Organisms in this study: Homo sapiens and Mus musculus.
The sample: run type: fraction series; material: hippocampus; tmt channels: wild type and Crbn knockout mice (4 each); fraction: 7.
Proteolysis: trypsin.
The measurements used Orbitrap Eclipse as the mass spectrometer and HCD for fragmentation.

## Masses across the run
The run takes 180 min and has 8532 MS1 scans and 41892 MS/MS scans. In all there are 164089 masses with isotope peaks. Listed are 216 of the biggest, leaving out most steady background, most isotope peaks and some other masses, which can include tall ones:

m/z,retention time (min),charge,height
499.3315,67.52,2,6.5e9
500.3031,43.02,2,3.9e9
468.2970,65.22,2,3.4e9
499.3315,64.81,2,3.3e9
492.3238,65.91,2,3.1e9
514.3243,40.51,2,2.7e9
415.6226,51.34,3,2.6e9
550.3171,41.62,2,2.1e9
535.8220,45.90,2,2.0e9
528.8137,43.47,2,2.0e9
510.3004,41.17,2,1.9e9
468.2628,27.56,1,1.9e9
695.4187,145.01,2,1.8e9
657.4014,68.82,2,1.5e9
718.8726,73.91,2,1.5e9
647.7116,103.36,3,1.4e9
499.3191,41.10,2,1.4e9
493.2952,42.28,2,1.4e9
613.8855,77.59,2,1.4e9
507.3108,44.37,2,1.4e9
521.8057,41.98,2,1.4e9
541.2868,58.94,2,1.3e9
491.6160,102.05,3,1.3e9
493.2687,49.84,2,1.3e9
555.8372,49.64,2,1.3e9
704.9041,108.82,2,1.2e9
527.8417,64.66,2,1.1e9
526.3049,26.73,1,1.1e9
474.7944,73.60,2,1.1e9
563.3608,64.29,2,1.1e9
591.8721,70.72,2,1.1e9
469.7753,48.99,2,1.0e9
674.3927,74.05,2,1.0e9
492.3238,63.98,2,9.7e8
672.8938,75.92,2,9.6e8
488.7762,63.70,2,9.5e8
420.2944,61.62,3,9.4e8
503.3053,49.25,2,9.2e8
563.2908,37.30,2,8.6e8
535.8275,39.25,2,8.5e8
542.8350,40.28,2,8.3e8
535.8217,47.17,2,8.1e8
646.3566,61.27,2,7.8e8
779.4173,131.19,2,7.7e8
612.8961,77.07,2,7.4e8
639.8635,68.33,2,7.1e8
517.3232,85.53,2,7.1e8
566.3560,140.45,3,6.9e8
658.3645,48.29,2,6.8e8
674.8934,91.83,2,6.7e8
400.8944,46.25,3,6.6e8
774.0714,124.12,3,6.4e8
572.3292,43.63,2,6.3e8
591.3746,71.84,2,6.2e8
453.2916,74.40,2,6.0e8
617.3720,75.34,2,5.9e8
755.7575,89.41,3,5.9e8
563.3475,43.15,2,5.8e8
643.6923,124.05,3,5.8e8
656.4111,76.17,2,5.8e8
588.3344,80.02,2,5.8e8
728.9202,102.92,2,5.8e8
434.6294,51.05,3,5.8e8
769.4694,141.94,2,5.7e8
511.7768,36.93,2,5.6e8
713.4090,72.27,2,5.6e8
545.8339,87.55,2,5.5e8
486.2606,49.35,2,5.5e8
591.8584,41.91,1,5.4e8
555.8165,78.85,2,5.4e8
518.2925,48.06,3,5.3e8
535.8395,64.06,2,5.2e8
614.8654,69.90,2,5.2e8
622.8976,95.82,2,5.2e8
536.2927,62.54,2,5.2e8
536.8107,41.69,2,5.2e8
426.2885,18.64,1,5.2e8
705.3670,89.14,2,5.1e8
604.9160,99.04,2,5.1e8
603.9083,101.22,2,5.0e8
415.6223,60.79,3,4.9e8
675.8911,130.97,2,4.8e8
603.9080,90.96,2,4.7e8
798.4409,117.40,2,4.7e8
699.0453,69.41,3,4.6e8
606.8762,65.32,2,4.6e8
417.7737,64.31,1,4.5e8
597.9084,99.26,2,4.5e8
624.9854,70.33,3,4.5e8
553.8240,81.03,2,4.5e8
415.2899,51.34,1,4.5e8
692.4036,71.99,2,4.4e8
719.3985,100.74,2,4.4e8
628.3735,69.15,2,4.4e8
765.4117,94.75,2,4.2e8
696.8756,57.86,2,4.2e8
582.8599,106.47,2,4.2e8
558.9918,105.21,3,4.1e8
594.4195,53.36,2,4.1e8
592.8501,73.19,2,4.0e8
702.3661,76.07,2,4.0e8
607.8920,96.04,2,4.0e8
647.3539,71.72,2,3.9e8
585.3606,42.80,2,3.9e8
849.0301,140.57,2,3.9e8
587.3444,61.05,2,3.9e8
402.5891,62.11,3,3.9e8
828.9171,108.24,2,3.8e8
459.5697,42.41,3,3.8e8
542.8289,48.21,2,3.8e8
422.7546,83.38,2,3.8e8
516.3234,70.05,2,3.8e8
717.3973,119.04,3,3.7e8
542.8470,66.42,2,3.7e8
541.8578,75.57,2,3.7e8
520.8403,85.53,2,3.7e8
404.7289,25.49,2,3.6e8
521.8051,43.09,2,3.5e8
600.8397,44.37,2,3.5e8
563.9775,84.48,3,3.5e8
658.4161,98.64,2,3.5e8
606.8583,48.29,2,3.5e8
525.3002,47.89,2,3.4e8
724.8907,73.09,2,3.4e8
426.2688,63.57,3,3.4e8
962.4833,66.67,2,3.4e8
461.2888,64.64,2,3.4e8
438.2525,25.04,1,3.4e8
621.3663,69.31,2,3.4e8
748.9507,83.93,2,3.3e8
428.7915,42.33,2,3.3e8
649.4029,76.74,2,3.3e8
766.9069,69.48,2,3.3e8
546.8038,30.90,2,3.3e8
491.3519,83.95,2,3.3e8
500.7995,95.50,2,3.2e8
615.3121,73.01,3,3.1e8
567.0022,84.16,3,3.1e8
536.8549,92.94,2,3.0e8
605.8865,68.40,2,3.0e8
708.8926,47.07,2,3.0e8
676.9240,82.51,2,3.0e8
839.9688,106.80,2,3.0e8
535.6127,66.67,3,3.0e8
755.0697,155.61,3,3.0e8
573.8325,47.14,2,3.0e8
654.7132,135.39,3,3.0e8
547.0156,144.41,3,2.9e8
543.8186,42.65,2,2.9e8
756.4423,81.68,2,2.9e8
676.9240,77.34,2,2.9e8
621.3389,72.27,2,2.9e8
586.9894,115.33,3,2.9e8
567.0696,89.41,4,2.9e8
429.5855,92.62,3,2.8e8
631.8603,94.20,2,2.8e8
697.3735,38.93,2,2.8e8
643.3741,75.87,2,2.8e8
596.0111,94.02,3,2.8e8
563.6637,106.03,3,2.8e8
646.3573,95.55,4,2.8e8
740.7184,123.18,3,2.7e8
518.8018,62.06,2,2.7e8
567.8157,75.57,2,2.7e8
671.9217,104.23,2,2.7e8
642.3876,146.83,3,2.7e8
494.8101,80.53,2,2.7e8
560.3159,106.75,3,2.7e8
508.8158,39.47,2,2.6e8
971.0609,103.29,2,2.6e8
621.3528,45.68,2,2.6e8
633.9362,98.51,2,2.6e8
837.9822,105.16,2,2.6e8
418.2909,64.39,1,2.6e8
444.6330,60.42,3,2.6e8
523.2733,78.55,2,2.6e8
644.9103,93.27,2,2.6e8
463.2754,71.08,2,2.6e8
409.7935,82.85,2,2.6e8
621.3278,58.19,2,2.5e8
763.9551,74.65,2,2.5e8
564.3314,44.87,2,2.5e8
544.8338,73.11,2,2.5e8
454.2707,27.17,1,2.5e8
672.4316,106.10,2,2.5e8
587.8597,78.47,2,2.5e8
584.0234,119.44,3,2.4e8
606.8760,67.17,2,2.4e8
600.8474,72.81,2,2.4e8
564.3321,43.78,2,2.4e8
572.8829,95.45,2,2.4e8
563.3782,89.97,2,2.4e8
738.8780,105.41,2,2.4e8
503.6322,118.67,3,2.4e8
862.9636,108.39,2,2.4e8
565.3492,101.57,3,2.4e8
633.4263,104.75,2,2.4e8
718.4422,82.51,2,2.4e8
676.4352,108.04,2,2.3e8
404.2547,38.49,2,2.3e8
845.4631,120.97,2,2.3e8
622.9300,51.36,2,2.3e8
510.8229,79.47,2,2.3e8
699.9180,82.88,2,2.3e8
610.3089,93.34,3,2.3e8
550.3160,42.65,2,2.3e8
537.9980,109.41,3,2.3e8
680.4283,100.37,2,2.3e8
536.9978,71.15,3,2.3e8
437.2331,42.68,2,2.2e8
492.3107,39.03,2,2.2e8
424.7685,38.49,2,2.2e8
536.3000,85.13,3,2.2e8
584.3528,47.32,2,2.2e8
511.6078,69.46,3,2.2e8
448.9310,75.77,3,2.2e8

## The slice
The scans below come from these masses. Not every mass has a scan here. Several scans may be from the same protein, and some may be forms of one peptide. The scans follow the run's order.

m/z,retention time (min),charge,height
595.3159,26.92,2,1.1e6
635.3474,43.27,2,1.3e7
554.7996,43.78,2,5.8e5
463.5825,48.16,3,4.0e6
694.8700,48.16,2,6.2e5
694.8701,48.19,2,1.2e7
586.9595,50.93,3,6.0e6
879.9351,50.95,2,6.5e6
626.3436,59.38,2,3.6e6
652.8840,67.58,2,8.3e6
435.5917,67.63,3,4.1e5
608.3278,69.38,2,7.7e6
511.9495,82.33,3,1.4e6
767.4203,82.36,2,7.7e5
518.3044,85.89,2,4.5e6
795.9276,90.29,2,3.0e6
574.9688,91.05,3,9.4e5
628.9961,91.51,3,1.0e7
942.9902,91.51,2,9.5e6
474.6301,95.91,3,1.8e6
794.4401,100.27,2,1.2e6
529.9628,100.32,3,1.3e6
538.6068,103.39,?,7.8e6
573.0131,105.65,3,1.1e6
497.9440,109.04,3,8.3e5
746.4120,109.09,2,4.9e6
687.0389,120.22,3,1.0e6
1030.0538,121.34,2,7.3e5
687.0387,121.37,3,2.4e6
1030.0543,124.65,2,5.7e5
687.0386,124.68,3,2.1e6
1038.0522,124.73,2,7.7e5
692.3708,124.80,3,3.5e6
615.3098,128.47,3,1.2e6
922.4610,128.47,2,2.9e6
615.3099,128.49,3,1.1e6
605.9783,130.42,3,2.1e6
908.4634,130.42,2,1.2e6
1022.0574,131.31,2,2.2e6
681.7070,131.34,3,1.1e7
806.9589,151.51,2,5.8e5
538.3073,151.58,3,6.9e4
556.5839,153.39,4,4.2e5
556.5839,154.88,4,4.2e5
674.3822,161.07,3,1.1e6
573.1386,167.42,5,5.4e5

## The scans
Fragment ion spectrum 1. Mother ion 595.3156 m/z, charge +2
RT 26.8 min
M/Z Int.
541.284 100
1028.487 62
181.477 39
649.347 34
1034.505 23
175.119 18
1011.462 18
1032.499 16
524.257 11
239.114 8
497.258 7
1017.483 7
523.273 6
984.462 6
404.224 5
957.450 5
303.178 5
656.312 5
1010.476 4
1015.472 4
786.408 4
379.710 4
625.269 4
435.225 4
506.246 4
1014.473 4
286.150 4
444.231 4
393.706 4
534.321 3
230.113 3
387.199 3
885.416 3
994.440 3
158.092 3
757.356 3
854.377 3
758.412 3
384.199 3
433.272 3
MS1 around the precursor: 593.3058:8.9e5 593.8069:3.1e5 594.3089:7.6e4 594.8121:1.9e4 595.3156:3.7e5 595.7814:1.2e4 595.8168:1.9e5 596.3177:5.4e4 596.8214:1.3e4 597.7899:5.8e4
Possible peptides:
- [TMTpro]-GATDHTQR (99%)
Protein: Cytoplasmic dynein 1 heavy chain 1 (Dync1h1, Q9JHU4)
Labelled peaks: y1-17 = 158.092, y1 = 175.119, internal TQ = 230.113, internal HT = 239.114, y2-17 = 286.150, y2 = 303.178, y3-17 = 387.199, b5^2 = 393.706, y3 = 404.224, b2 = 433.272, b6-18^2 = 435.225, b6^2 = 444.231, y4-18 = 523.273, y4-17 = 524.257, b3 = 534.321, y4 = 541.284, b4 = 649.347, y5 = 656.312, y6 = 757.356, a5 = 758.412, b5 = 786.408

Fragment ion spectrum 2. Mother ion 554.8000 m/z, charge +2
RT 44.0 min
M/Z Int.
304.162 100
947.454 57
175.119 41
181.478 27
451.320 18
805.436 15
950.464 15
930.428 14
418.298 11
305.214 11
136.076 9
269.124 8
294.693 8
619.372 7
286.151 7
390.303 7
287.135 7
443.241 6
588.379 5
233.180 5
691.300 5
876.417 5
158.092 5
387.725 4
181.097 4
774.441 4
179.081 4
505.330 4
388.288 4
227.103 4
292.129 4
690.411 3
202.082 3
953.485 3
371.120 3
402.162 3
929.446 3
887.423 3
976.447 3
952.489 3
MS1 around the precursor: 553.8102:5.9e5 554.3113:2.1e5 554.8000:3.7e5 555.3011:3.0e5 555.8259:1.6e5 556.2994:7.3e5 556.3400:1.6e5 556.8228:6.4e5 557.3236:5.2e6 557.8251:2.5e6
Possible peptides:
- [TMTpro]-LSNADER (70%)
- [TMTpro]-ISNADER (30%)
Protein: Cytoplasmic dynein 1 heavy chain 1 (Dync1h1, Q9JHU4) (or a close relative)
Labelled peaks, assuming the first: y1-17 = 158.092, y1 = 175.119, internal SN = 202.082, y2-18 = 286.151, y2-17 = 287.135, y2 = 304.162, intact tag = 305.214, a1 = 390.303, y3-17 = 402.162, b1 = 418.298, b2 = 505.330, b3 = 619.372, b4 = 690.411, y6 = 691.300, b5 = 805.436

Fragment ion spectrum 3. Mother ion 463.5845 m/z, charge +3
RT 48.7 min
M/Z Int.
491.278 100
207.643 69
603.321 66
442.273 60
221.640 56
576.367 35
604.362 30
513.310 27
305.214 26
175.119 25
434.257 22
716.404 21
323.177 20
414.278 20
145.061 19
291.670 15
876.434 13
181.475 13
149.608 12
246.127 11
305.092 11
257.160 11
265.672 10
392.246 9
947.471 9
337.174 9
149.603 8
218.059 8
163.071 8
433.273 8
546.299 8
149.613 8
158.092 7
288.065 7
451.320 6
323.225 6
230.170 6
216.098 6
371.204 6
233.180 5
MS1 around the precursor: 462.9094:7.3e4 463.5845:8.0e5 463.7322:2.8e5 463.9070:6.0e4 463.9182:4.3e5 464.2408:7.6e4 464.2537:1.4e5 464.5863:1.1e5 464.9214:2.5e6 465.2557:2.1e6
Possible peptides:
- [TMTpro]-HAC[Carbamidomethyl]IGGTNVR (99%)
Protein: Eukaryotic initiation factor 4A-I (Eif4a1, P60843) (or a close relative)
Labelled peaks: y1-17 = 158.092, y1 = 175.119, internal TN = 216.098, b1^2 = 221.640, b2^2 = 257.160, intact tag = 305.214, b3^2 = 337.174, y3-17 = 371.204, a1 = 414.278, b1 = 442.273, b2 = 513.310, y5 = 546.299, y6 = 603.321, y7 = 716.404, y8 = 876.434, y9 = 947.471

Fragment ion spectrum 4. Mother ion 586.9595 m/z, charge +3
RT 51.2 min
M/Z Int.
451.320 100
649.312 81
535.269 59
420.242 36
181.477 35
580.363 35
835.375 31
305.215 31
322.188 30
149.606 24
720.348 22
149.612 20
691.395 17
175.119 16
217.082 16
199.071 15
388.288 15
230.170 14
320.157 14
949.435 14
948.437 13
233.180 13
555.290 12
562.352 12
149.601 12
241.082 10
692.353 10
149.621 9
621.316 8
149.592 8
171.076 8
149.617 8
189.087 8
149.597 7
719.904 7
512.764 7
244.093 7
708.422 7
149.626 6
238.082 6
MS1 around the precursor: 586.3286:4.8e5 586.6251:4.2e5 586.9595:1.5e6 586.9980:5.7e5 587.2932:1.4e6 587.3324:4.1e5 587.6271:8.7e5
Possible peptides:
- [TMTpro]-DDNADTDQEK[TMTpro] (99%)
Protein: Kinesin-like protein KIF21A (Kif21a, Q9QXL2)
Labelled peaks: internal DT-28 = 189.087, internal DT-18 = 199.071, internal DT = 217.082, internal DQ = 244.093, intact tag = 305.215, b1 = 420.242, y1 = 451.320, b2 = 535.269, y2-18 = 562.352, y2 = 580.363, a3 = 621.316, b3 = 649.312, y3-17 = 691.395, a4 = 692.353, y3 = 708.422, b4 = 720.348, b5 = 835.375

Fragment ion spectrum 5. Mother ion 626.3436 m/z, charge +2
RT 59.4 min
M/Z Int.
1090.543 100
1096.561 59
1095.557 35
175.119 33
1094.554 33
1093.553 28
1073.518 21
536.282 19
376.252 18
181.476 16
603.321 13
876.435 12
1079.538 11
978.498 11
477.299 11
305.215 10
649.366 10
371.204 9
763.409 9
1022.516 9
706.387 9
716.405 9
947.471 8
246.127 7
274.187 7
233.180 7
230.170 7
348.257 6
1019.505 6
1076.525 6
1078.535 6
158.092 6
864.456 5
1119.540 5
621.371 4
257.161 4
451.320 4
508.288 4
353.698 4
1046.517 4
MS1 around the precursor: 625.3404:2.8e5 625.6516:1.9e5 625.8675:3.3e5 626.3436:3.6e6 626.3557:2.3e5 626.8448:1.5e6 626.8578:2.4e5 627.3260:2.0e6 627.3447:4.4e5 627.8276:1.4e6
Relative to scan 3, this peptide measures about 137.06 Da lighter. Recurring here: that scan's y1, y6, y7 and y8. Moved by the same mass: scan 3's b2 to 376.252 (b1 here).
Possible peptides:
- [TMTpro]-AC[Carbamidomethyl]IGGTNVR (99%)
Protein: Eukaryotic initiation factor 4A-I (Eif4a1, P60843) (or a close relative)
Labelled peaks: y1-17 = 158.092, y1 = 175.119, y2-17 = 257.161, y2 = 274.187, intact tag = 305.215, a1 = 348.257, y3-17 = 371.204, b1 = 376.252, a2 = 508.288, b2 = 536.282, y6 = 603.321, a3 = 621.371, b3 = 649.366, b4 = 706.387, y7 = 716.405, b5 = 763.409, b6 = 864.456, y8 = 876.435, b7 = 978.498

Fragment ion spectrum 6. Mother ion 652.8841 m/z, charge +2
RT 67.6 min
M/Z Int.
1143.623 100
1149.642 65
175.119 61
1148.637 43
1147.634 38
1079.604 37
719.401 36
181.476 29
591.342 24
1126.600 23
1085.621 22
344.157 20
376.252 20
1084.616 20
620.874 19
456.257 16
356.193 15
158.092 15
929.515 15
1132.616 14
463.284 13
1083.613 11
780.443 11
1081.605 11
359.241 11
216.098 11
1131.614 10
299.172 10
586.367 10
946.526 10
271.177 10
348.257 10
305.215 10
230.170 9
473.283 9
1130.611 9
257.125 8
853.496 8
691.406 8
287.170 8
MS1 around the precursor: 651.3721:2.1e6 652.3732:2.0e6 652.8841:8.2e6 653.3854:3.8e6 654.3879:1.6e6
Possible peptides:
- [TMTpro]-ASQQINALR (99%)
Protein: Kinesin-like protein KIF21A (Kif21a, Q9QXL2)
Labelled peaks: y1-17 = 158.092, y1 = 175.119, y2-17 = 271.177, internal INA = 299.172, intact tag = 305.215, internal SQQ = 344.157, a1 = 348.257, internal QIN = 356.193, y3 = 359.241, b1 = 376.252, y4-17 = 456.257, b2 = 463.284, y4 = 473.283, y5 = 586.367, b3 = 591.342, a4 = 691.406, b4 = 719.401, y8 = 929.515, b6 = 946.526

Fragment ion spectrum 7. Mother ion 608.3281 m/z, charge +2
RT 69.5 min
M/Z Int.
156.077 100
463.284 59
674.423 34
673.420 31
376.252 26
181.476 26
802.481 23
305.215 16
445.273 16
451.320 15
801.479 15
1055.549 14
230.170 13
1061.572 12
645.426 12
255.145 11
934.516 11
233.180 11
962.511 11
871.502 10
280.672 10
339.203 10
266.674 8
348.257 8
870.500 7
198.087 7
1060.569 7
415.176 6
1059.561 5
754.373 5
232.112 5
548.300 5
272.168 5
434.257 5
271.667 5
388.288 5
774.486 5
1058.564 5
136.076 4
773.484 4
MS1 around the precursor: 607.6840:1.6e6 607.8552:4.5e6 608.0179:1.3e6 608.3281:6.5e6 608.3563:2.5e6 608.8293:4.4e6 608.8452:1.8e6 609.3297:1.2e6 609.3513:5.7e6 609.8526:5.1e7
Possible peptides:
- [TMTpro]-ASPLQC[Carbamidomethyl]VH (99%)
Protein: Kinesin-like protein KIF21A (Kif21a, Q9QXL2)
Labelled peaks: y1 = 156.077, y2 = 255.145, intact tag = 305.215, internal PLQ = 339.203, a1 = 348.257, b1 = 376.252, y3 = 415.176, b2-18 = 445.273, b2 = 463.284, a4 = 645.426, b4 = 673.420, a5 = 773.484, b5 = 801.479, b7 = 1060.569

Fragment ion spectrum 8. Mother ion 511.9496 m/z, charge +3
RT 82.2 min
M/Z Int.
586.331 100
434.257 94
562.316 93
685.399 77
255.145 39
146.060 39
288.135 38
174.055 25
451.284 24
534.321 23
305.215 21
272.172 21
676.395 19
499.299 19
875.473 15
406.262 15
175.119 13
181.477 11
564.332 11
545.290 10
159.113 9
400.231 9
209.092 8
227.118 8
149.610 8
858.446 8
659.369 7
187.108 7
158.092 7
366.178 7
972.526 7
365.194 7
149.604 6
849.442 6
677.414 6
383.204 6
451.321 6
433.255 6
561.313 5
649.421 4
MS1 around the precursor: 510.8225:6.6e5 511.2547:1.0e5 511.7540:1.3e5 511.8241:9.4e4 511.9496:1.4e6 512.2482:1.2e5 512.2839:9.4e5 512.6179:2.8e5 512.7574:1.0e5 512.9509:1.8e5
Possible peptides:
- [TMTpro]-EQPW[Trp->Kynurenin]VSVQPR (90%)
Protein: Cytoplasmic dynein 1 heavy chain 1 (Dync1h1, Q9JHU4)
Labelled peaks: y1-17 = 158.092, internal VS-28 = 159.113, y1 = 175.119, internal VS = 187.108, y2-17 = 255.145, y2 = 272.172, internal PW[Trp->Kynurenin] = 288.135, intact tag = 305.215, y3-17 = 383.204, y3 = 400.231, a1 = 406.262, b1 = 434.257, y4 = 499.299, a2 = 534.321, b2-17 = 545.290, b2 = 562.316, y5 = 586.331, b3 = 659.369, y6 = 685.399, b4 = 849.442, y7-17 = 858.446, y7 = 875.473, y8 = 972.526

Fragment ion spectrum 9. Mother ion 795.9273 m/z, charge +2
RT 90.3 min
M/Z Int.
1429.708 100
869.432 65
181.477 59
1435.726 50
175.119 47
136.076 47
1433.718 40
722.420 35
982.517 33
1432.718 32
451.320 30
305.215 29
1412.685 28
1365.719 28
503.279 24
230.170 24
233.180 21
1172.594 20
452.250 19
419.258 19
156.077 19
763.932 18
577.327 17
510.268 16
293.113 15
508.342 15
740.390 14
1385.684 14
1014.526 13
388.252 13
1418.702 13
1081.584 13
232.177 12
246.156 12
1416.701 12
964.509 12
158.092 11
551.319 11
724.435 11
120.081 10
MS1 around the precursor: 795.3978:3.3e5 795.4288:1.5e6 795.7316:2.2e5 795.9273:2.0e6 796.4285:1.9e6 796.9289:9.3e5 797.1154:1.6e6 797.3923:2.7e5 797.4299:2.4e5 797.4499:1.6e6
Possible peptides:
- [TMTpro]-NGTYELVYTAR (99%)
Protein: Tripartite motif-containing protein 3 (Trim3, Q9R1R2)
Labelled peaks: immonium Y = 136.076, y1-17 = 158.092, y1 = 175.119, y2 = 246.156, intact tag = 305.215, b1 = 419.258, y4 = 510.268, b3 = 577.327, y6 = 722.420, b4 = 740.390, b5 = 869.432, b6-18 = 964.509, b6 = 982.517, y8 = 1014.526, b7 = 1081.584, y10 = 1172.594

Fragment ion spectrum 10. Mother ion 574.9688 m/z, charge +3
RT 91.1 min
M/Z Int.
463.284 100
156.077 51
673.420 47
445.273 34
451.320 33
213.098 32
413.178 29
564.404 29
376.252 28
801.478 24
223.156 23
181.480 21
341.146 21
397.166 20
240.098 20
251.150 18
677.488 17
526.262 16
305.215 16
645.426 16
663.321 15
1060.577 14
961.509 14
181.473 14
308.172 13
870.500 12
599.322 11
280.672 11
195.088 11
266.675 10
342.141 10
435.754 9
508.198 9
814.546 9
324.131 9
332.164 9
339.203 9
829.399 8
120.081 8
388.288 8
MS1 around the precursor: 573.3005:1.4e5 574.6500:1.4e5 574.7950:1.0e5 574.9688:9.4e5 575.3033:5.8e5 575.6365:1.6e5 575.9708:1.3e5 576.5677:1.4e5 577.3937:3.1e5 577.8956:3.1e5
Relative to scan 7, this peptide measures about 507.24 Da heavier. Recurring here: that scan's b1, b2, b4, b5, b7 and y1.
Possible peptides:
- [TMTpro]-ASPLQC[Carbamidomethyl]VHIAEGH (99%)
Protein: Kinesin-like protein KIF21A (Kif21a, Q9QXL2)
Labelled peaks: y1 = 156.077, y2-18 = 195.088, y2 = 213.098, internal HI-28 = 223.156, internal HI = 251.150, intact tag = 305.215, y3-18 = 324.131, y6^2 = 332.164, internal PLQ = 339.203, y3 = 342.141, b1 = 376.252, internal C[Carbamidomethyl]VH = 397.166, y4 = 413.178, b2-18 = 445.273, b2 = 463.284, y5 = 526.262, b8^2 = 599.322, a4 = 645.426, y6 = 663.321, b4 = 673.420, b5 = 801.478, b6 = 961.509, b7 = 1060.577

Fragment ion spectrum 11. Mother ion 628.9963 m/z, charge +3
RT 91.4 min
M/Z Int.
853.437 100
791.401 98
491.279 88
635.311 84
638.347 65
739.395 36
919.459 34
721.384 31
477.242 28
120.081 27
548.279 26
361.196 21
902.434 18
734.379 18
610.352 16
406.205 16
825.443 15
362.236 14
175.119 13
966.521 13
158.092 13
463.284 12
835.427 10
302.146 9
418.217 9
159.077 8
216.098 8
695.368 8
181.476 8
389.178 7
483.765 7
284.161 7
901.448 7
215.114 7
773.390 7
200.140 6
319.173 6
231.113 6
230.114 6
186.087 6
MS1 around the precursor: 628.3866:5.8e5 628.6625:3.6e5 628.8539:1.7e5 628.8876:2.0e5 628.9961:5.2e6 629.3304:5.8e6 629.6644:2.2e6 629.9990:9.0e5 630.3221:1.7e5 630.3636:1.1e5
Possible peptides:
- [TMTpro]-GEFTNLQGVSAASSGR (99%)
Protein: Tripartite motif-containing protein 3 (Trim3, Q9R1R2)
Labelled peaks: immonium F = 120.081, y1-17 = 158.092, internal SA = 159.077, y1 = 175.119, internal QG = 186.087, y2-17 = 215.114, internal TN = 216.098, internal SAA = 230.114, y3-17 = 302.146, y3 = 319.173, b1 = 362.236, y4-17 = 389.178, y4 = 406.205, a2 = 463.284, y5 = 477.242, b2 = 491.279, y6 = 548.279, a3 = 610.352, y7 = 635.311, b3 = 638.347, b4-18 = 721.384, y8 = 734.379, b4 = 739.395, y9-18 = 773.390, y9 = 791.401, a5 = 825.443, b5-18 = 835.427, b5 = 853.437, y10-18 = 901.448, y10-17 = 902.434, y10 = 919.459, b6 = 966.521

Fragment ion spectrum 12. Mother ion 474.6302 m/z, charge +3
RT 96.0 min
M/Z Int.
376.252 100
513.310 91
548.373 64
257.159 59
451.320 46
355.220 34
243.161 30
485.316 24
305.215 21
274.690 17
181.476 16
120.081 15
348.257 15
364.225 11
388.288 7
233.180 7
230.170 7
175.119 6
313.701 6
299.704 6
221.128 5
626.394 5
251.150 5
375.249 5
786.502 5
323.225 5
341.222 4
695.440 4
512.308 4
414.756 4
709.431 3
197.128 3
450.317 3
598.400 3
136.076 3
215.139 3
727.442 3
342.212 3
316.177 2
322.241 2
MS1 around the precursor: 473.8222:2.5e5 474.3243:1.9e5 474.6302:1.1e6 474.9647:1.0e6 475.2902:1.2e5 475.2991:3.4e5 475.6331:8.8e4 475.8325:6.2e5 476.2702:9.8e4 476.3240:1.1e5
Possible peptides:
- [TMTpro]-AHLTFPK[TMTpro] (99%)
Protein: Ubiquitin-conjugating enzyme E2 G1 (Ube2g1, P62254)
Labelled peaks: immonium F = 120.081, internal LT-18 = 197.128, internal LT = 215.139, internal HL = 251.150, b2^2 = 257.159, y2^2 = 274.690, intact tag = 305.215, b3^2 = 313.701, a1 = 348.257, b4-18^2 = 355.220, b4^2 = 364.225, b1 = 376.252, y1 = 451.320, a2 = 485.316, b2 = 513.310, y2 = 548.373, a3 = 598.400, b3 = 626.394, y3 = 695.440, b4-18 = 709.431, b4 = 727.442

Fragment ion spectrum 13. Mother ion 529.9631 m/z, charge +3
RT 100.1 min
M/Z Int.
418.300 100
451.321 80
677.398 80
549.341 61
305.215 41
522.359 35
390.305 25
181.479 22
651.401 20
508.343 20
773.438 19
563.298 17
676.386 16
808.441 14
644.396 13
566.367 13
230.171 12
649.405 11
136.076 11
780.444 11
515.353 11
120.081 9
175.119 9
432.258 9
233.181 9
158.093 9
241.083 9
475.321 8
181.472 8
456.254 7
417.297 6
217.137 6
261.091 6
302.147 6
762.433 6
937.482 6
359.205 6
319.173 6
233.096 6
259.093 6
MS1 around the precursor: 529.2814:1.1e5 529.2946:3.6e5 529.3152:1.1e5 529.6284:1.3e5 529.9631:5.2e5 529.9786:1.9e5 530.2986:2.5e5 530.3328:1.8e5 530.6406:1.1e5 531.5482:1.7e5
Possible peptides:
- [TMTpro]-IMQMEEAK[TMTpro] (99%)
Protein: Kinesin-like protein KIF21A (Kif21a, Q9QXL2)
Labelled peaks: internal ME-28 = 233.096, internal EE-18 = 241.083, internal EE = 259.093, internal ME = 261.091, intact tag = 305.215, a1 = 390.305, b1 = 418.300, y1 = 451.321, y2 = 522.359, b2 = 549.341, a3 = 649.405, y3 = 651.401, b3 = 677.398, y4-18 = 762.433, y4 = 780.444, b4 = 808.441, b5 = 937.482

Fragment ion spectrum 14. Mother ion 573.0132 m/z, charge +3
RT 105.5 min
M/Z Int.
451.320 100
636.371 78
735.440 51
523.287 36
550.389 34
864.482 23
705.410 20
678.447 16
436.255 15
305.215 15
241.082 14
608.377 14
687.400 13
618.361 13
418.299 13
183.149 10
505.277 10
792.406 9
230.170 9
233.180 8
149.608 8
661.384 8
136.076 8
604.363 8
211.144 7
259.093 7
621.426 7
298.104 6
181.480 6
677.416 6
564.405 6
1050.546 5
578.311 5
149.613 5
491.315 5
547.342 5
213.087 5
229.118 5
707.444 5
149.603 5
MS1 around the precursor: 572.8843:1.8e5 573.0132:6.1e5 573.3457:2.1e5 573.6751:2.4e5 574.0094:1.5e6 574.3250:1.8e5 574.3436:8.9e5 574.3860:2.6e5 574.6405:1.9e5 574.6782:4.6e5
Possible peptides: no confident match

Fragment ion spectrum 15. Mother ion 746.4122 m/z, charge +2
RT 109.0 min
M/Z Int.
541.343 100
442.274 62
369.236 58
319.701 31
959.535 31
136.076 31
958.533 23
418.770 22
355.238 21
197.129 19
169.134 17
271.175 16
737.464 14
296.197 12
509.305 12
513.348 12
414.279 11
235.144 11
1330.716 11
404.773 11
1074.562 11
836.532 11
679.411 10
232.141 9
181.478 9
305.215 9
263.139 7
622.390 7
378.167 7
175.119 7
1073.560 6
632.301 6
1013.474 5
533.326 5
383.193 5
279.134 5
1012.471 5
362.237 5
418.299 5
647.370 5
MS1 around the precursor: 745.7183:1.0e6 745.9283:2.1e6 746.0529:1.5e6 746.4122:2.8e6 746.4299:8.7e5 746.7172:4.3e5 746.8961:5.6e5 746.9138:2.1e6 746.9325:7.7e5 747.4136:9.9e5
Possible peptides:
- [TMTpro]-HVPVVYVDYP (99%)
Protein: Cytoplasmic dynein 1 heavy chain 1 (Dync1h1, Q9JHU4)
Labelled peaks: immonium Y = 136.076, internal VP-28 = 169.134, internal VP = 197.129, internal VY-28 = 235.144, internal VY = 263.139, y2 = 279.134, internal VPV = 296.197, intact tag = 305.215, internal YVD = 378.167, a1 = 414.279, b5^2 = 418.770, b1 = 442.274, a2 = 513.348, b2 = 541.343, b4 = 737.464, b5 = 836.532

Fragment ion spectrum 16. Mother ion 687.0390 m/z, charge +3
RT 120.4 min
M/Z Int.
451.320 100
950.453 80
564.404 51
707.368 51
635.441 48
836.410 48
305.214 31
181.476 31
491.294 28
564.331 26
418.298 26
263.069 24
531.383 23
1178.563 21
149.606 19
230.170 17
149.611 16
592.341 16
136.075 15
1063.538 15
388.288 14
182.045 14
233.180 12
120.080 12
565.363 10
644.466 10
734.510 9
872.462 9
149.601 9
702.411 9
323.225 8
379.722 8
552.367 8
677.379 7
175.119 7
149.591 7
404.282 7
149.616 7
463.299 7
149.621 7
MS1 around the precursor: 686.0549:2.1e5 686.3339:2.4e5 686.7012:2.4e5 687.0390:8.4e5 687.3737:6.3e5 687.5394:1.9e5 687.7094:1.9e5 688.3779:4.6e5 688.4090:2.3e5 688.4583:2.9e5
Possible peptides:
- [TMTpro]-WTDENIDM[Oxidation]VALK[TMTpro] (99%)
Protein: Cytoplasmic dynein 1 heavy chain 1 (Dync1h1, Q9JHU4)
Labelled peaks: internal DM[Oxidation] = 263.069, intact tag = 305.214, y1 = 451.320, a1 = 463.299, b1 = 491.294, y2 = 564.404, b2 = 592.341, y3 = 635.441, b3 = 707.368, y4 = 734.510, b4 = 836.410, b5 = 950.453, b6 = 1063.538, b7 = 1178.563

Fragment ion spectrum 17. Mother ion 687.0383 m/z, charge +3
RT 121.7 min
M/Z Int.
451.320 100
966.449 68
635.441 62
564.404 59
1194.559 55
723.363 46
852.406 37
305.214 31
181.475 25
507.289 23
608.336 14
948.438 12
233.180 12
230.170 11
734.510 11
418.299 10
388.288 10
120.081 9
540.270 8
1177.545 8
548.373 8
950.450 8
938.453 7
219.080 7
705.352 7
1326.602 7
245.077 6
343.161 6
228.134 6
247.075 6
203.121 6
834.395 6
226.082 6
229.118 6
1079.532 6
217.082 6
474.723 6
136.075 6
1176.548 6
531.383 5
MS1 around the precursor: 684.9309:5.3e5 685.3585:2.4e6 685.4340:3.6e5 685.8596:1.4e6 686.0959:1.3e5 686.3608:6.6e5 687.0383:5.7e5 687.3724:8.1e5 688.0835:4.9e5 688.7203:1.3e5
The same precursor as scan 16. A modification may sit on another residue here, which would move the fragments between the two sites. Shared peaks include that scan's y1, y2, y3 and y4.
Possible peptides:
- [TMTpro]-W[Oxidation]TDENIDMVALK[TMTpro] (90%)
Protein: Cytoplasmic dynein 1 heavy chain 1 (Dync1h1, Q9JHU4)
Labelled peaks: internal TD = 217.082, internal DM-28 = 219.080, internal NI = 228.134, internal ID = 229.118, internal DE = 245.077, internal DM = 247.075, intact tag = 305.214, internal NID = 343.161, y1 = 451.320, b1 = 507.289, y2 = 564.404, b2 = 608.336, y3 = 635.441, b3-18 = 705.352, b3 = 723.363, y4 = 734.510, b4-18 = 834.395, b4 = 852.406, a5 = 938.453, b5-18 = 948.438, b5 = 966.449, b6 = 1079.532, b7-18 = 1176.548, b7-18+i = 1177.545, b7 = 1194.559

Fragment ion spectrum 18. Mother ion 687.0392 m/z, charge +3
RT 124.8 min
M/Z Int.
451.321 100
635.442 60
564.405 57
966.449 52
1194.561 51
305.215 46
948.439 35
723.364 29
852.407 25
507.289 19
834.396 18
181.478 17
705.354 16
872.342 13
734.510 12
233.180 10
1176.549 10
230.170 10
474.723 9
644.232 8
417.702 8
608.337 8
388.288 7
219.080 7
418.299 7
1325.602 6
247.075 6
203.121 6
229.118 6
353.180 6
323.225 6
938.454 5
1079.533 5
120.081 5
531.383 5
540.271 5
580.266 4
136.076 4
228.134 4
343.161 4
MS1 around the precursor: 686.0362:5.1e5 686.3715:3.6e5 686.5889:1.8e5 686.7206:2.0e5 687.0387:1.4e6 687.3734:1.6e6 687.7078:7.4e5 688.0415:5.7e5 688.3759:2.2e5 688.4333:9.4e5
Same precursor as scan 16, but 4 min later. A modification may sit on another residue here, which would move the fragments between the two sites. Recurring here: that scan's y1, y2, y3 and y4.
Possible peptides:
- [TMTpro]-W[Oxidation]TDENIDMVALK[TMTpro] (90%)
Protein: Cytoplasmic dynein 1 heavy chain 1 (Dync1h1, Q9JHU4)
Labelled peaks: internal DM-28 = 219.080, internal NI = 228.134, internal ID = 229.118, internal DM = 247.075, intact tag = 305.215, internal NID = 343.161, y1 = 451.321, b1 = 507.289, y2 = 564.405, b2 = 608.337, y3 = 635.442, b3-18 = 705.354, b3 = 723.364, y4 = 734.510, b4-18 = 834.396, b4 = 852.407, a5 = 938.454, b5-18 = 948.439, b5 = 966.449, b6 = 1079.533, b7-18 = 1176.549, b7 = 1194.561, b8 = 1325.602

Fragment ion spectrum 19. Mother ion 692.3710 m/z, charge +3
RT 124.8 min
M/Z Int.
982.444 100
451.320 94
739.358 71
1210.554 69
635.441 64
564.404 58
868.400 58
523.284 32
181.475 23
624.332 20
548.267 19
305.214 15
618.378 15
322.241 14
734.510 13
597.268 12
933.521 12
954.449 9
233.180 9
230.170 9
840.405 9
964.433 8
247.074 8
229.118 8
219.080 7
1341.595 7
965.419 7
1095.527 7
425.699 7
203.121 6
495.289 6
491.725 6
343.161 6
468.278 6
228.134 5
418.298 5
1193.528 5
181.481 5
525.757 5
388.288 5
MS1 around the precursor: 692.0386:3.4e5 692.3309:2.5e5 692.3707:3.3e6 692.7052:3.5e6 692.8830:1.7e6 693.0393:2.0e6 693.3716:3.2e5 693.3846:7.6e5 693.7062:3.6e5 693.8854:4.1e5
Relative to scan 18, this peptide measures about 16.00 Da heavier. Recurring here: scan 18's y1, y2, y3 and y4. Shifted by that mass: that scan's b1 to 523.284, b2 to 624.332, b3 to 739.358, b4 to 868.400, b5 to 982.444.
Possible peptides:
- [TMTpro]-W[Dioxidation]TDENIDMVALK[TMTpro] (90%)
Protein: Cytoplasmic dynein 1 heavy chain 1 (Dync1h1, Q9JHU4)
Labelled peaks: internal DM-28 = 219.080, internal NI = 228.134, internal ID = 229.118, internal DM = 247.074, intact tag = 305.214, internal NID = 343.161, y1 = 451.320, a1 = 495.289, b1 = 523.284, y2 = 564.404, b2 = 624.332, y3 = 635.441, y4 = 734.510, b3 = 739.358, a4 = 840.405, b4 = 868.400, a5 = 954.449, b5-18 = 964.433, b5-17 = 965.419, b5 = 982.444, b6 = 1095.527, b7-17 = 1193.528, b7 = 1210.554, b8 = 1341.595

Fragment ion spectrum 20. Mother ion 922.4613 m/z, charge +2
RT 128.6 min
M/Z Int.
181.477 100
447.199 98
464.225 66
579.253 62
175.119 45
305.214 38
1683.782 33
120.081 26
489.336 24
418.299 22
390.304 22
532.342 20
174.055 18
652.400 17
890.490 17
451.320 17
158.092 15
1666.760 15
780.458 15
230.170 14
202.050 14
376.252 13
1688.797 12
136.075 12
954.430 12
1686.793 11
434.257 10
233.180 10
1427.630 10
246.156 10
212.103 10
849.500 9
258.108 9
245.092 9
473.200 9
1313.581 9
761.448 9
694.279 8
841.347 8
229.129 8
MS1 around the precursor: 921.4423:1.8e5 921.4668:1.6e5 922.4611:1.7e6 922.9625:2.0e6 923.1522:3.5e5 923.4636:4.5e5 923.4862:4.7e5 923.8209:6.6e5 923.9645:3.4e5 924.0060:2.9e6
Possible peptides:
- [TMTpro]-LNTQEIFDDW[Dioxidation]AR (90%)
Protein: Cytoplasmic dynein 1 heavy chain 1 (Dync1h1, Q9JHU4)
Labelled peaks: immonium F = 120.081, y1-17 = 158.092, y1 = 175.119, y2-17 = 229.129, y2 = 246.156, internal QE = 258.108, intact tag = 305.214, a1 = 390.304, b1 = 418.299, y3-17 = 447.199, y3 = 464.225, internal NTQE = 473.200, b2 = 532.342, y4 = 579.253, y5 = 694.279, b4 = 761.448, y6 = 841.347, b5 = 890.490, y7 = 954.430

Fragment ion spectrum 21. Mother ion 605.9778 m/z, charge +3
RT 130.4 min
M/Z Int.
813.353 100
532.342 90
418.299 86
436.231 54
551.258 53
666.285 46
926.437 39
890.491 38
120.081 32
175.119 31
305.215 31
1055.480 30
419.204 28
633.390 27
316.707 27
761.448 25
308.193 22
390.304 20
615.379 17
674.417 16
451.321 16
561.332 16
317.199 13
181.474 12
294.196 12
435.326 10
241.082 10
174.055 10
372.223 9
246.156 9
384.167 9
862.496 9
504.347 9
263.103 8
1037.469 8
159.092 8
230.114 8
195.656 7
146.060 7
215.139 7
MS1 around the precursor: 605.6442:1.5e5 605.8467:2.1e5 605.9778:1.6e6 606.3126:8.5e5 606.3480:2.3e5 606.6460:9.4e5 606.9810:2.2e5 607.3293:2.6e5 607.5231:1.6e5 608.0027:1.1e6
Against scan 20, this peptide measures about 28.00 Da lighter. Shared peaks include scan 20's b1, b2, b4, b5, y1 and y2. Shifted by that mass: scan 20's y3 to 436.231, y4 to 551.258, y5 to 666.285, y6 to 813.353, y7 to 926.437.
Possible peptides:
- [TMTpro]-LNTQEIFDDW[Trp->Kynurenin]AR (90%)
Protein: Cytoplasmic dynein 1 heavy chain 1 (Dync1h1, Q9JHU4)
Labelled peaks: immonium F = 120.081, immonium W = 159.092, y1 = 175.119, internal TQ = 230.114, y2 = 246.156, internal FD = 263.103, intact tag = 305.215, a1 = 390.304, b1 = 418.299, y3-17 = 419.204, y3 = 436.231, a2 = 504.347, b2 = 532.342, y4 = 551.258, b3-18 = 615.379, b3 = 633.390, y5 = 666.285, b4 = 761.448, y6 = 813.353, a5 = 862.496, b5 = 890.491, y7 = 926.437, y8-18 = 1037.469, y8 = 1055.480

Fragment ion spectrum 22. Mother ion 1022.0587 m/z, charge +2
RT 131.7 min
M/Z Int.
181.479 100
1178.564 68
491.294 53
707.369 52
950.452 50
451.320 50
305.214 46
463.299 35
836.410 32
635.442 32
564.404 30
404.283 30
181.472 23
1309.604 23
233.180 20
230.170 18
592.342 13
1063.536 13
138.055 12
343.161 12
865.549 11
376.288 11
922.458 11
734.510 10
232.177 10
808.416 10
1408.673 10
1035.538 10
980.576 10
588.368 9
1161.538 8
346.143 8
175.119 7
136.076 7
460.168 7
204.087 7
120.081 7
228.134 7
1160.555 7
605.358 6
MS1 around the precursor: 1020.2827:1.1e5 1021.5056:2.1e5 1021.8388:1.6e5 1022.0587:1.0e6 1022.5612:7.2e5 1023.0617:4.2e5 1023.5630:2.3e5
Against scan 17, this peptide measures about 15.99 Da lighter. Shared peaks include scan 17's y1, y2, y3 and y4. Moved by the same mass: that scan's b1 to 491.294, b2 to 592.342, b3 to 707.369, b4 to 836.410, b5 to 950.452.
Possible peptides:
- [TMTpro]-WTDENIDMVALK[TMTpro] (99%)
Protein: Cytoplasmic dynein 1 heavy chain 1 (Dync1h1, Q9JHU4)
Labelled peaks: internal NI = 228.134, intact tag = 305.214, internal NID = 343.161, internal DMV = 346.143, y1 = 451.320, internal TDEN = 460.168, a1 = 463.299, b1 = 491.294, y2 = 564.404, b2 = 592.342, y3 = 635.442, b3 = 707.369, y4 = 734.510, a4 = 808.416, b4 = 836.410, y5 = 865.549, a5 = 922.458, b5 = 950.452, y6 = 980.576, a6 = 1035.538, b6 = 1063.536, b7-18 = 1160.555, b7-17 = 1161.538, b7 = 1178.564, b8 = 1309.604, b9 = 1408.673

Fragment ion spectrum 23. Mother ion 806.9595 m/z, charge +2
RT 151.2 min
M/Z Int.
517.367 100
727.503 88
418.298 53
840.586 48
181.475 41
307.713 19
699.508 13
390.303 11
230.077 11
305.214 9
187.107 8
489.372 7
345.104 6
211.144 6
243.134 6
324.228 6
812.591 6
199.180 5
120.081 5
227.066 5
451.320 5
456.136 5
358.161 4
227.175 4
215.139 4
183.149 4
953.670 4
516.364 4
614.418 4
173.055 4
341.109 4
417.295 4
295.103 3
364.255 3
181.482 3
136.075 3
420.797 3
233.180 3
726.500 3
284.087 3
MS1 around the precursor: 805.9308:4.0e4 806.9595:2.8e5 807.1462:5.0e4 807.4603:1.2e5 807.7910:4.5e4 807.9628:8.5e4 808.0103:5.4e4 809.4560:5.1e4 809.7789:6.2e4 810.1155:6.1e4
Possible peptides:
- [TMTpro]-LVPLLLEDGGDAP (99%)
Protein: Cytoplasmic dynein 1 heavy chain 1 (Dync1h1, Q9JHU4)
Labelled peaks: internal DG = 173.055, internal PL-28 = 183.149, y2 = 187.107, internal LL-28 = 199.180, internal PL = 211.144, internal LE-28 = 215.139, internal LL = 227.175, internal DGG = 230.077, internal LE = 243.134, intact tag = 305.214, internal PLL = 324.228, internal DGGD = 345.104, internal LED = 358.161, a1 = 390.303, b1 = 418.298, a2 = 489.372, b2 = 517.367, b3 = 614.418, a4 = 699.508, b4 = 727.503, a5 = 812.591, b5 = 840.586, b6 = 953.670

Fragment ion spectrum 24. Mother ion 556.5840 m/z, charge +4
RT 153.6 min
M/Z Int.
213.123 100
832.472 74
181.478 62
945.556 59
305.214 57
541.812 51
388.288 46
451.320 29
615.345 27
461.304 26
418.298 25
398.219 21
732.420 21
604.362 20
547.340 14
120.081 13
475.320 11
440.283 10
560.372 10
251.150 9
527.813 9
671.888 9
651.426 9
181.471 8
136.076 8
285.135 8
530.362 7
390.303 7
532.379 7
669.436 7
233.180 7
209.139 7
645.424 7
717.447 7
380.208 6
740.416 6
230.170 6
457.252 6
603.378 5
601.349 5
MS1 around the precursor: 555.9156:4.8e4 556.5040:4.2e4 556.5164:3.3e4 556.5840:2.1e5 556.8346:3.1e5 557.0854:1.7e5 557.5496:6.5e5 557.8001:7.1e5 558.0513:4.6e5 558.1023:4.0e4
Possible peptides:
- [TMTpro]-IEGLDIHFIHVK[TMTpro]PP (99%)
Protein: Epoxide hydrolase 1 (Ephx1, Q9D379)
Labelled peaks: immonium F = 120.081, y2 = 213.123, internal IH = 251.150, internal HF = 285.135, intact tag = 305.214, a1 = 390.303, internal IHF = 398.219, b1 = 418.298, internal K[TMTpro]P = 530.362, internal VK[TMTpro] = 532.379, b7^2 = 541.812, b2 = 547.340, b3 = 604.362, b8^2 = 615.345, y3 = 645.424, internal HVK[TMTpro] = 669.436, b9^2 = 671.888, b4 = 717.447, b10^2 = 740.416, b5 = 832.472, b6 = 945.556

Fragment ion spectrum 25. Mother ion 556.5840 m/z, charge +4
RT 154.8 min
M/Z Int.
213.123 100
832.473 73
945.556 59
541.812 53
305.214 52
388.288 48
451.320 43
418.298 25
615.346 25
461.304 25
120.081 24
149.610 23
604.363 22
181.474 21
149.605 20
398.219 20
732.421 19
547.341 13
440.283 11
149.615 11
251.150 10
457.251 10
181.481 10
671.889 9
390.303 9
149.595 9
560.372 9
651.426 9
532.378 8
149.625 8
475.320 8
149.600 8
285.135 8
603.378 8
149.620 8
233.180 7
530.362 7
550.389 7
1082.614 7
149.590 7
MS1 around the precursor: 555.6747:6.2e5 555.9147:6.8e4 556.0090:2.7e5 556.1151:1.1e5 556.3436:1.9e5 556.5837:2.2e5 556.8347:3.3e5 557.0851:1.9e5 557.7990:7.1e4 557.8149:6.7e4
Same precursor as scan 24. Shared peaks include scan 24's b2, b3, b5, b6, b7^2, b8^2, b9^2 and y2.
Possible peptides:
- [TMTpro]-IEGLDIHFIHVK[TMTpro]PP (99%)
Protein: Epoxide hydrolase 1 (Ephx1, Q9D379)
Labelled peaks: immonium F = 120.081, y2 = 213.123, internal IH = 251.150, internal HF = 285.135, intact tag = 305.214, a1 = 390.303, internal IHF = 398.219, b1 = 418.298, internal K[TMTpro]P = 530.362, internal VK[TMTpro] = 532.378, b7^2 = 541.812, b2 = 547.341, b3 = 604.363, b8^2 = 615.346, b9^2 = 671.889, b5 = 832.473, b6 = 945.556, b7 = 1082.614

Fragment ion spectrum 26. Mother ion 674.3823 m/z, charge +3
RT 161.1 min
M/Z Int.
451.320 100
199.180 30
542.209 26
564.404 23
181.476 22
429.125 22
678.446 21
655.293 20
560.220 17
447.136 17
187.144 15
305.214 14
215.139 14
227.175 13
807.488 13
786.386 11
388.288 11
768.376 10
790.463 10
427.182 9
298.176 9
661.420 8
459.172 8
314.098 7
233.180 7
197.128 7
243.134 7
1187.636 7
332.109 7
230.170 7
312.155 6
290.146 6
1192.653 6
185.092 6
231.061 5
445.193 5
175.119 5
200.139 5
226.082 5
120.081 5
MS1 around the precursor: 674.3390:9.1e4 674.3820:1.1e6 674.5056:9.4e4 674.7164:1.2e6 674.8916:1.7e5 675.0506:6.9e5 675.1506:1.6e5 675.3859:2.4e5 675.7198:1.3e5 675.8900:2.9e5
Possible peptides:
- ILDDDTIITTLENLK[TMTpro] (90%)
Protein: Cytoplasmic dynein 1 heavy chain 1 (Dync1h1, Q9JHU4)
Labelled peaks: internal TI-28 = 187.144, internal TI-18 = 197.128, a2 = 199.180, internal TI = 215.139, b2 = 227.175, internal DD = 231.061, internal LE = 243.134, intact tag = 305.214, internal DDT-18 = 314.098, internal DDT = 332.109, internal DDTI = 445.193, internal DDDT = 447.136, y1 = 451.320, internal LDDD = 459.172, y2 = 564.404, b6-18 = 655.293, y3-17 = 661.420, y3 = 678.446, b7-18 = 768.376, b7 = 786.386, y4-17 = 790.463, y4 = 807.488

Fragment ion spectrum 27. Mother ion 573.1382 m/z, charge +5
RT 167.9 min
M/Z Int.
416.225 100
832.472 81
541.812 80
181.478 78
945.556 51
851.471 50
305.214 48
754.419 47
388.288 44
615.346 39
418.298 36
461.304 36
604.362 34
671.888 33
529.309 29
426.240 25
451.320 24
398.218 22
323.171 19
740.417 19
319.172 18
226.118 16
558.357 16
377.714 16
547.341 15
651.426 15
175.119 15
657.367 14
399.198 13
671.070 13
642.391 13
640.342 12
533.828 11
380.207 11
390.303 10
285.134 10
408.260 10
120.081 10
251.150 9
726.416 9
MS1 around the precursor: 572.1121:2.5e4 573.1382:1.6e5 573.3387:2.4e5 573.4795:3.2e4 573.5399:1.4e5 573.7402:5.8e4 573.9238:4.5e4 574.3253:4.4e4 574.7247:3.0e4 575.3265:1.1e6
Against scan 24, the neutral mass is about 638.35 Da heavier. The peaks in common include that scan's b2, b3, b5, b6, b7^2, b8^2, b9^2 and b10^2. Moved by the same mass: that scan's y2 to 851.471 (y8 here).
Possible peptides:
- [TMTpro]-IEGLDIHFIHVK[TMTpro]PPQLPSGR (99%)
Protein: Epoxide hydrolase 1 (Ephx1, Q9D379)
Labelled peaks: immonium F = 120.081, y1 = 175.119, internal PQ = 226.118, internal IH = 251.150, internal HF = 285.134, intact tag = 305.214, y3 = 319.172, internal PPQ = 323.171, y7^2 = 377.714, a1 = 390.303, y4-18 = 398.218, y4-17 = 399.198, y4 = 416.225, b1 = 418.298, y8^2 = 426.240, y5 = 529.309, b7^2 = 541.812, b2 = 547.341, b3 = 604.362, b8^2 = 615.346, y6-17 = 640.342, y9^2 = 642.391, y6 = 657.367, b12^3 = 671.070, b9^2 = 671.888, b10^2 = 740.417, y7 = 754.419, b5 = 832.472, y8 = 851.471, b6 = 945.556

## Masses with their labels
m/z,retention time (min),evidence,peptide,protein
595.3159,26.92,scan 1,[TMTpro]-GATDHTQR,Dync1h1
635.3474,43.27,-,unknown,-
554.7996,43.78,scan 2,[TMTpro]-LSNADER (I or L uncertain),Dync1h1 (or a close relative)
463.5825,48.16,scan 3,[TMTpro]-HAC[Carbamidomethyl]IGGTNVR,Eif4a1 (or a close relative)
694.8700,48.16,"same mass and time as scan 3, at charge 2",[TMTpro]-HAC[Carbamidomethyl]IGGTNVR,Eif4a1 (or a close relative)
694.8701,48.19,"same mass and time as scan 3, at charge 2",[TMTpro]-HAC[Carbamidomethyl]IGGTNVR,Eif4a1 (or a close relative)
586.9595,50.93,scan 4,[TMTpro]-DDNADTDQEK[TMTpro],Kif21a
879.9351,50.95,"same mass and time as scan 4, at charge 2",[TMTpro]-DDNADTDQEK[TMTpro],Kif21a
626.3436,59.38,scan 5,[TMTpro]-AC[Carbamidomethyl]IGGTNVR,Eif4a1 (or a close relative)
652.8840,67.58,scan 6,[TMTpro]-ASQQINALR,Kif21a
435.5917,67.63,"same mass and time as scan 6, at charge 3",[TMTpro]-ASQQINALR,Kif21a
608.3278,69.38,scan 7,[TMTpro]-ASPLQC[Carbamidomethyl]VH,Kif21a
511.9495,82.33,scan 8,[TMTpro]-EQPW[Trp->Kynurenin]VSVQPR,Dync1h1
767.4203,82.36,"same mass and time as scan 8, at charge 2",[TMTpro]-EQPW[Trp->Kynurenin]VSVQPR,Dync1h1
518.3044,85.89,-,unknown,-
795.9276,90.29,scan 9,[TMTpro]-NGTYELVYTAR,Trim3
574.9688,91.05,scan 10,[TMTpro]-ASPLQC[Carbamidomethyl]VHIAEGH,Kif21a
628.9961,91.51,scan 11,[TMTpro]-GEFTNLQGVSAASSGR,Trim3
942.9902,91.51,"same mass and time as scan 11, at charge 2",[TMTpro]-GEFTNLQGVSAASSGR,Trim3
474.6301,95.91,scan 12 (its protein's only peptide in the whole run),[TMTpro]-AHLTFPK[TMTpro],Ube2g1 (rests on one peptide)
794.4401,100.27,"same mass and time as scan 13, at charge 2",[TMTpro]-IMQMEEAK[TMTpro],Kif21a
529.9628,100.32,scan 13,[TMTpro]-IMQMEEAK[TMTpro],Kif21a
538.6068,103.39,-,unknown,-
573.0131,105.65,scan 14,unknown,-
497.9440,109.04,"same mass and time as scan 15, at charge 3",[TMTpro]-HVPVVYVDYP,Dync1h1
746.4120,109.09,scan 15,[TMTpro]-HVPVVYVDYP,Dync1h1
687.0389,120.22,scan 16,[TMTpro]-WTDENIDM[Oxidation]VALK[TMTpro],Dync1h1
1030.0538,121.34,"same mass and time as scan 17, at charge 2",[TMTpro]-W[Oxidation]TDENIDMVALK[TMTpro],Dync1h1
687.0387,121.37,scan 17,[TMTpro]-W[Oxidation]TDENIDMVALK[TMTpro],Dync1h1
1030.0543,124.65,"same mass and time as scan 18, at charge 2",[TMTpro]-W[Oxidation]TDENIDMVALK[TMTpro],Dync1h1
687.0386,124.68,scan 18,[TMTpro]-W[Oxidation]TDENIDMVALK[TMTpro],Dync1h1
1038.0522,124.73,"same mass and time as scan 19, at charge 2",[TMTpro]-W[Dioxidation]TDENIDMVALK[TMTpro],Dync1h1
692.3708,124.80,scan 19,[TMTpro]-W[Dioxidation]TDENIDMVALK[TMTpro],Dync1h1
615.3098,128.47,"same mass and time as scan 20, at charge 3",[TMTpro]-LNTQEIFDDW[Dioxidation]AR,Dync1h1
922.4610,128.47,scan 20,[TMTpro]-LNTQEIFDDW[Dioxidation]AR,Dync1h1
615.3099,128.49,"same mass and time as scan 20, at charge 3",[TMTpro]-LNTQEIFDDW[Dioxidation]AR,Dync1h1
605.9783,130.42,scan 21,[TMTpro]-LNTQEIFDDW[Trp->Kynurenin]AR,Dync1h1
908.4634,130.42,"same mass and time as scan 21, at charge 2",[TMTpro]-LNTQEIFDDW[Trp->Kynurenin]AR,Dync1h1
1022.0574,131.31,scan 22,[TMTpro]-WTDENIDMVALK[TMTpro],Dync1h1
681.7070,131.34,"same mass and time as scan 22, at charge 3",[TMTpro]-WTDENIDMVALK[TMTpro],Dync1h1
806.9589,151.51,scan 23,[TMTpro]-LVPLLLEDGGDAP,Dync1h1
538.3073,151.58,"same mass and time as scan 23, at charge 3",[TMTpro]-LVPLLLEDGGDAP,Dync1h1
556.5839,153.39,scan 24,[TMTpro]-IEGLDIHFIHVK[TMTpro]PP,Ephx1
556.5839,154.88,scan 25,[TMTpro]-IEGLDIHFIHVK[TMTpro]PP,Ephx1
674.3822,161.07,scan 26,ILDDDTIITTLENLK[TMTpro],Dync1h1
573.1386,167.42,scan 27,[TMTpro]-IEGLDIHFIHVK[TMTpro]PPQLPSGR,Ephx1

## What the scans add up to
- Scans 1, 2, 8, 15, 16, 17, 18, 19, 20, 21, 22, 23 and 26: 8 peptides of Cytoplasmic dynein 1 heavy chain 1 (Dync1h1, Q9JHU4). These scans cover residues 35-47, 691-702, 1346-1355, 2728-2737, 2843-2854, 3551-3557, 3758-3772 and 3846-3853 of its 4644 residues. 1 of the peptides could also come from a close relative.
- Scans 3 and 5: 2 peptides of Eukaryotic initiation factor 4A-I (Eif4a1, P60843). These scans cover residues 132-141 of its 406 residues. Each could also come from a close relative.
- Scans 4, 6, 7, 10 and 13: 5 peptides of Kinesin-like protein KIF21A (Kif21a, Q9QXL2). These scans cover residues 382-390, 576-585, 1012-1019 and 1332-1344 of its 1672 residues.
- Scans 9 and 11: 2 peptides of Tripartite motif-containing protein 3 (Trim3, Q9R1R2). These scans cover residues 383-393 and 484-499 of its 744 residues.
- Scans 24, 25 and 27: 2 peptides of Epoxide hydrolase 1 (Ephx1, Q9D379). These scans cover residues 120-139 of its 455 residues.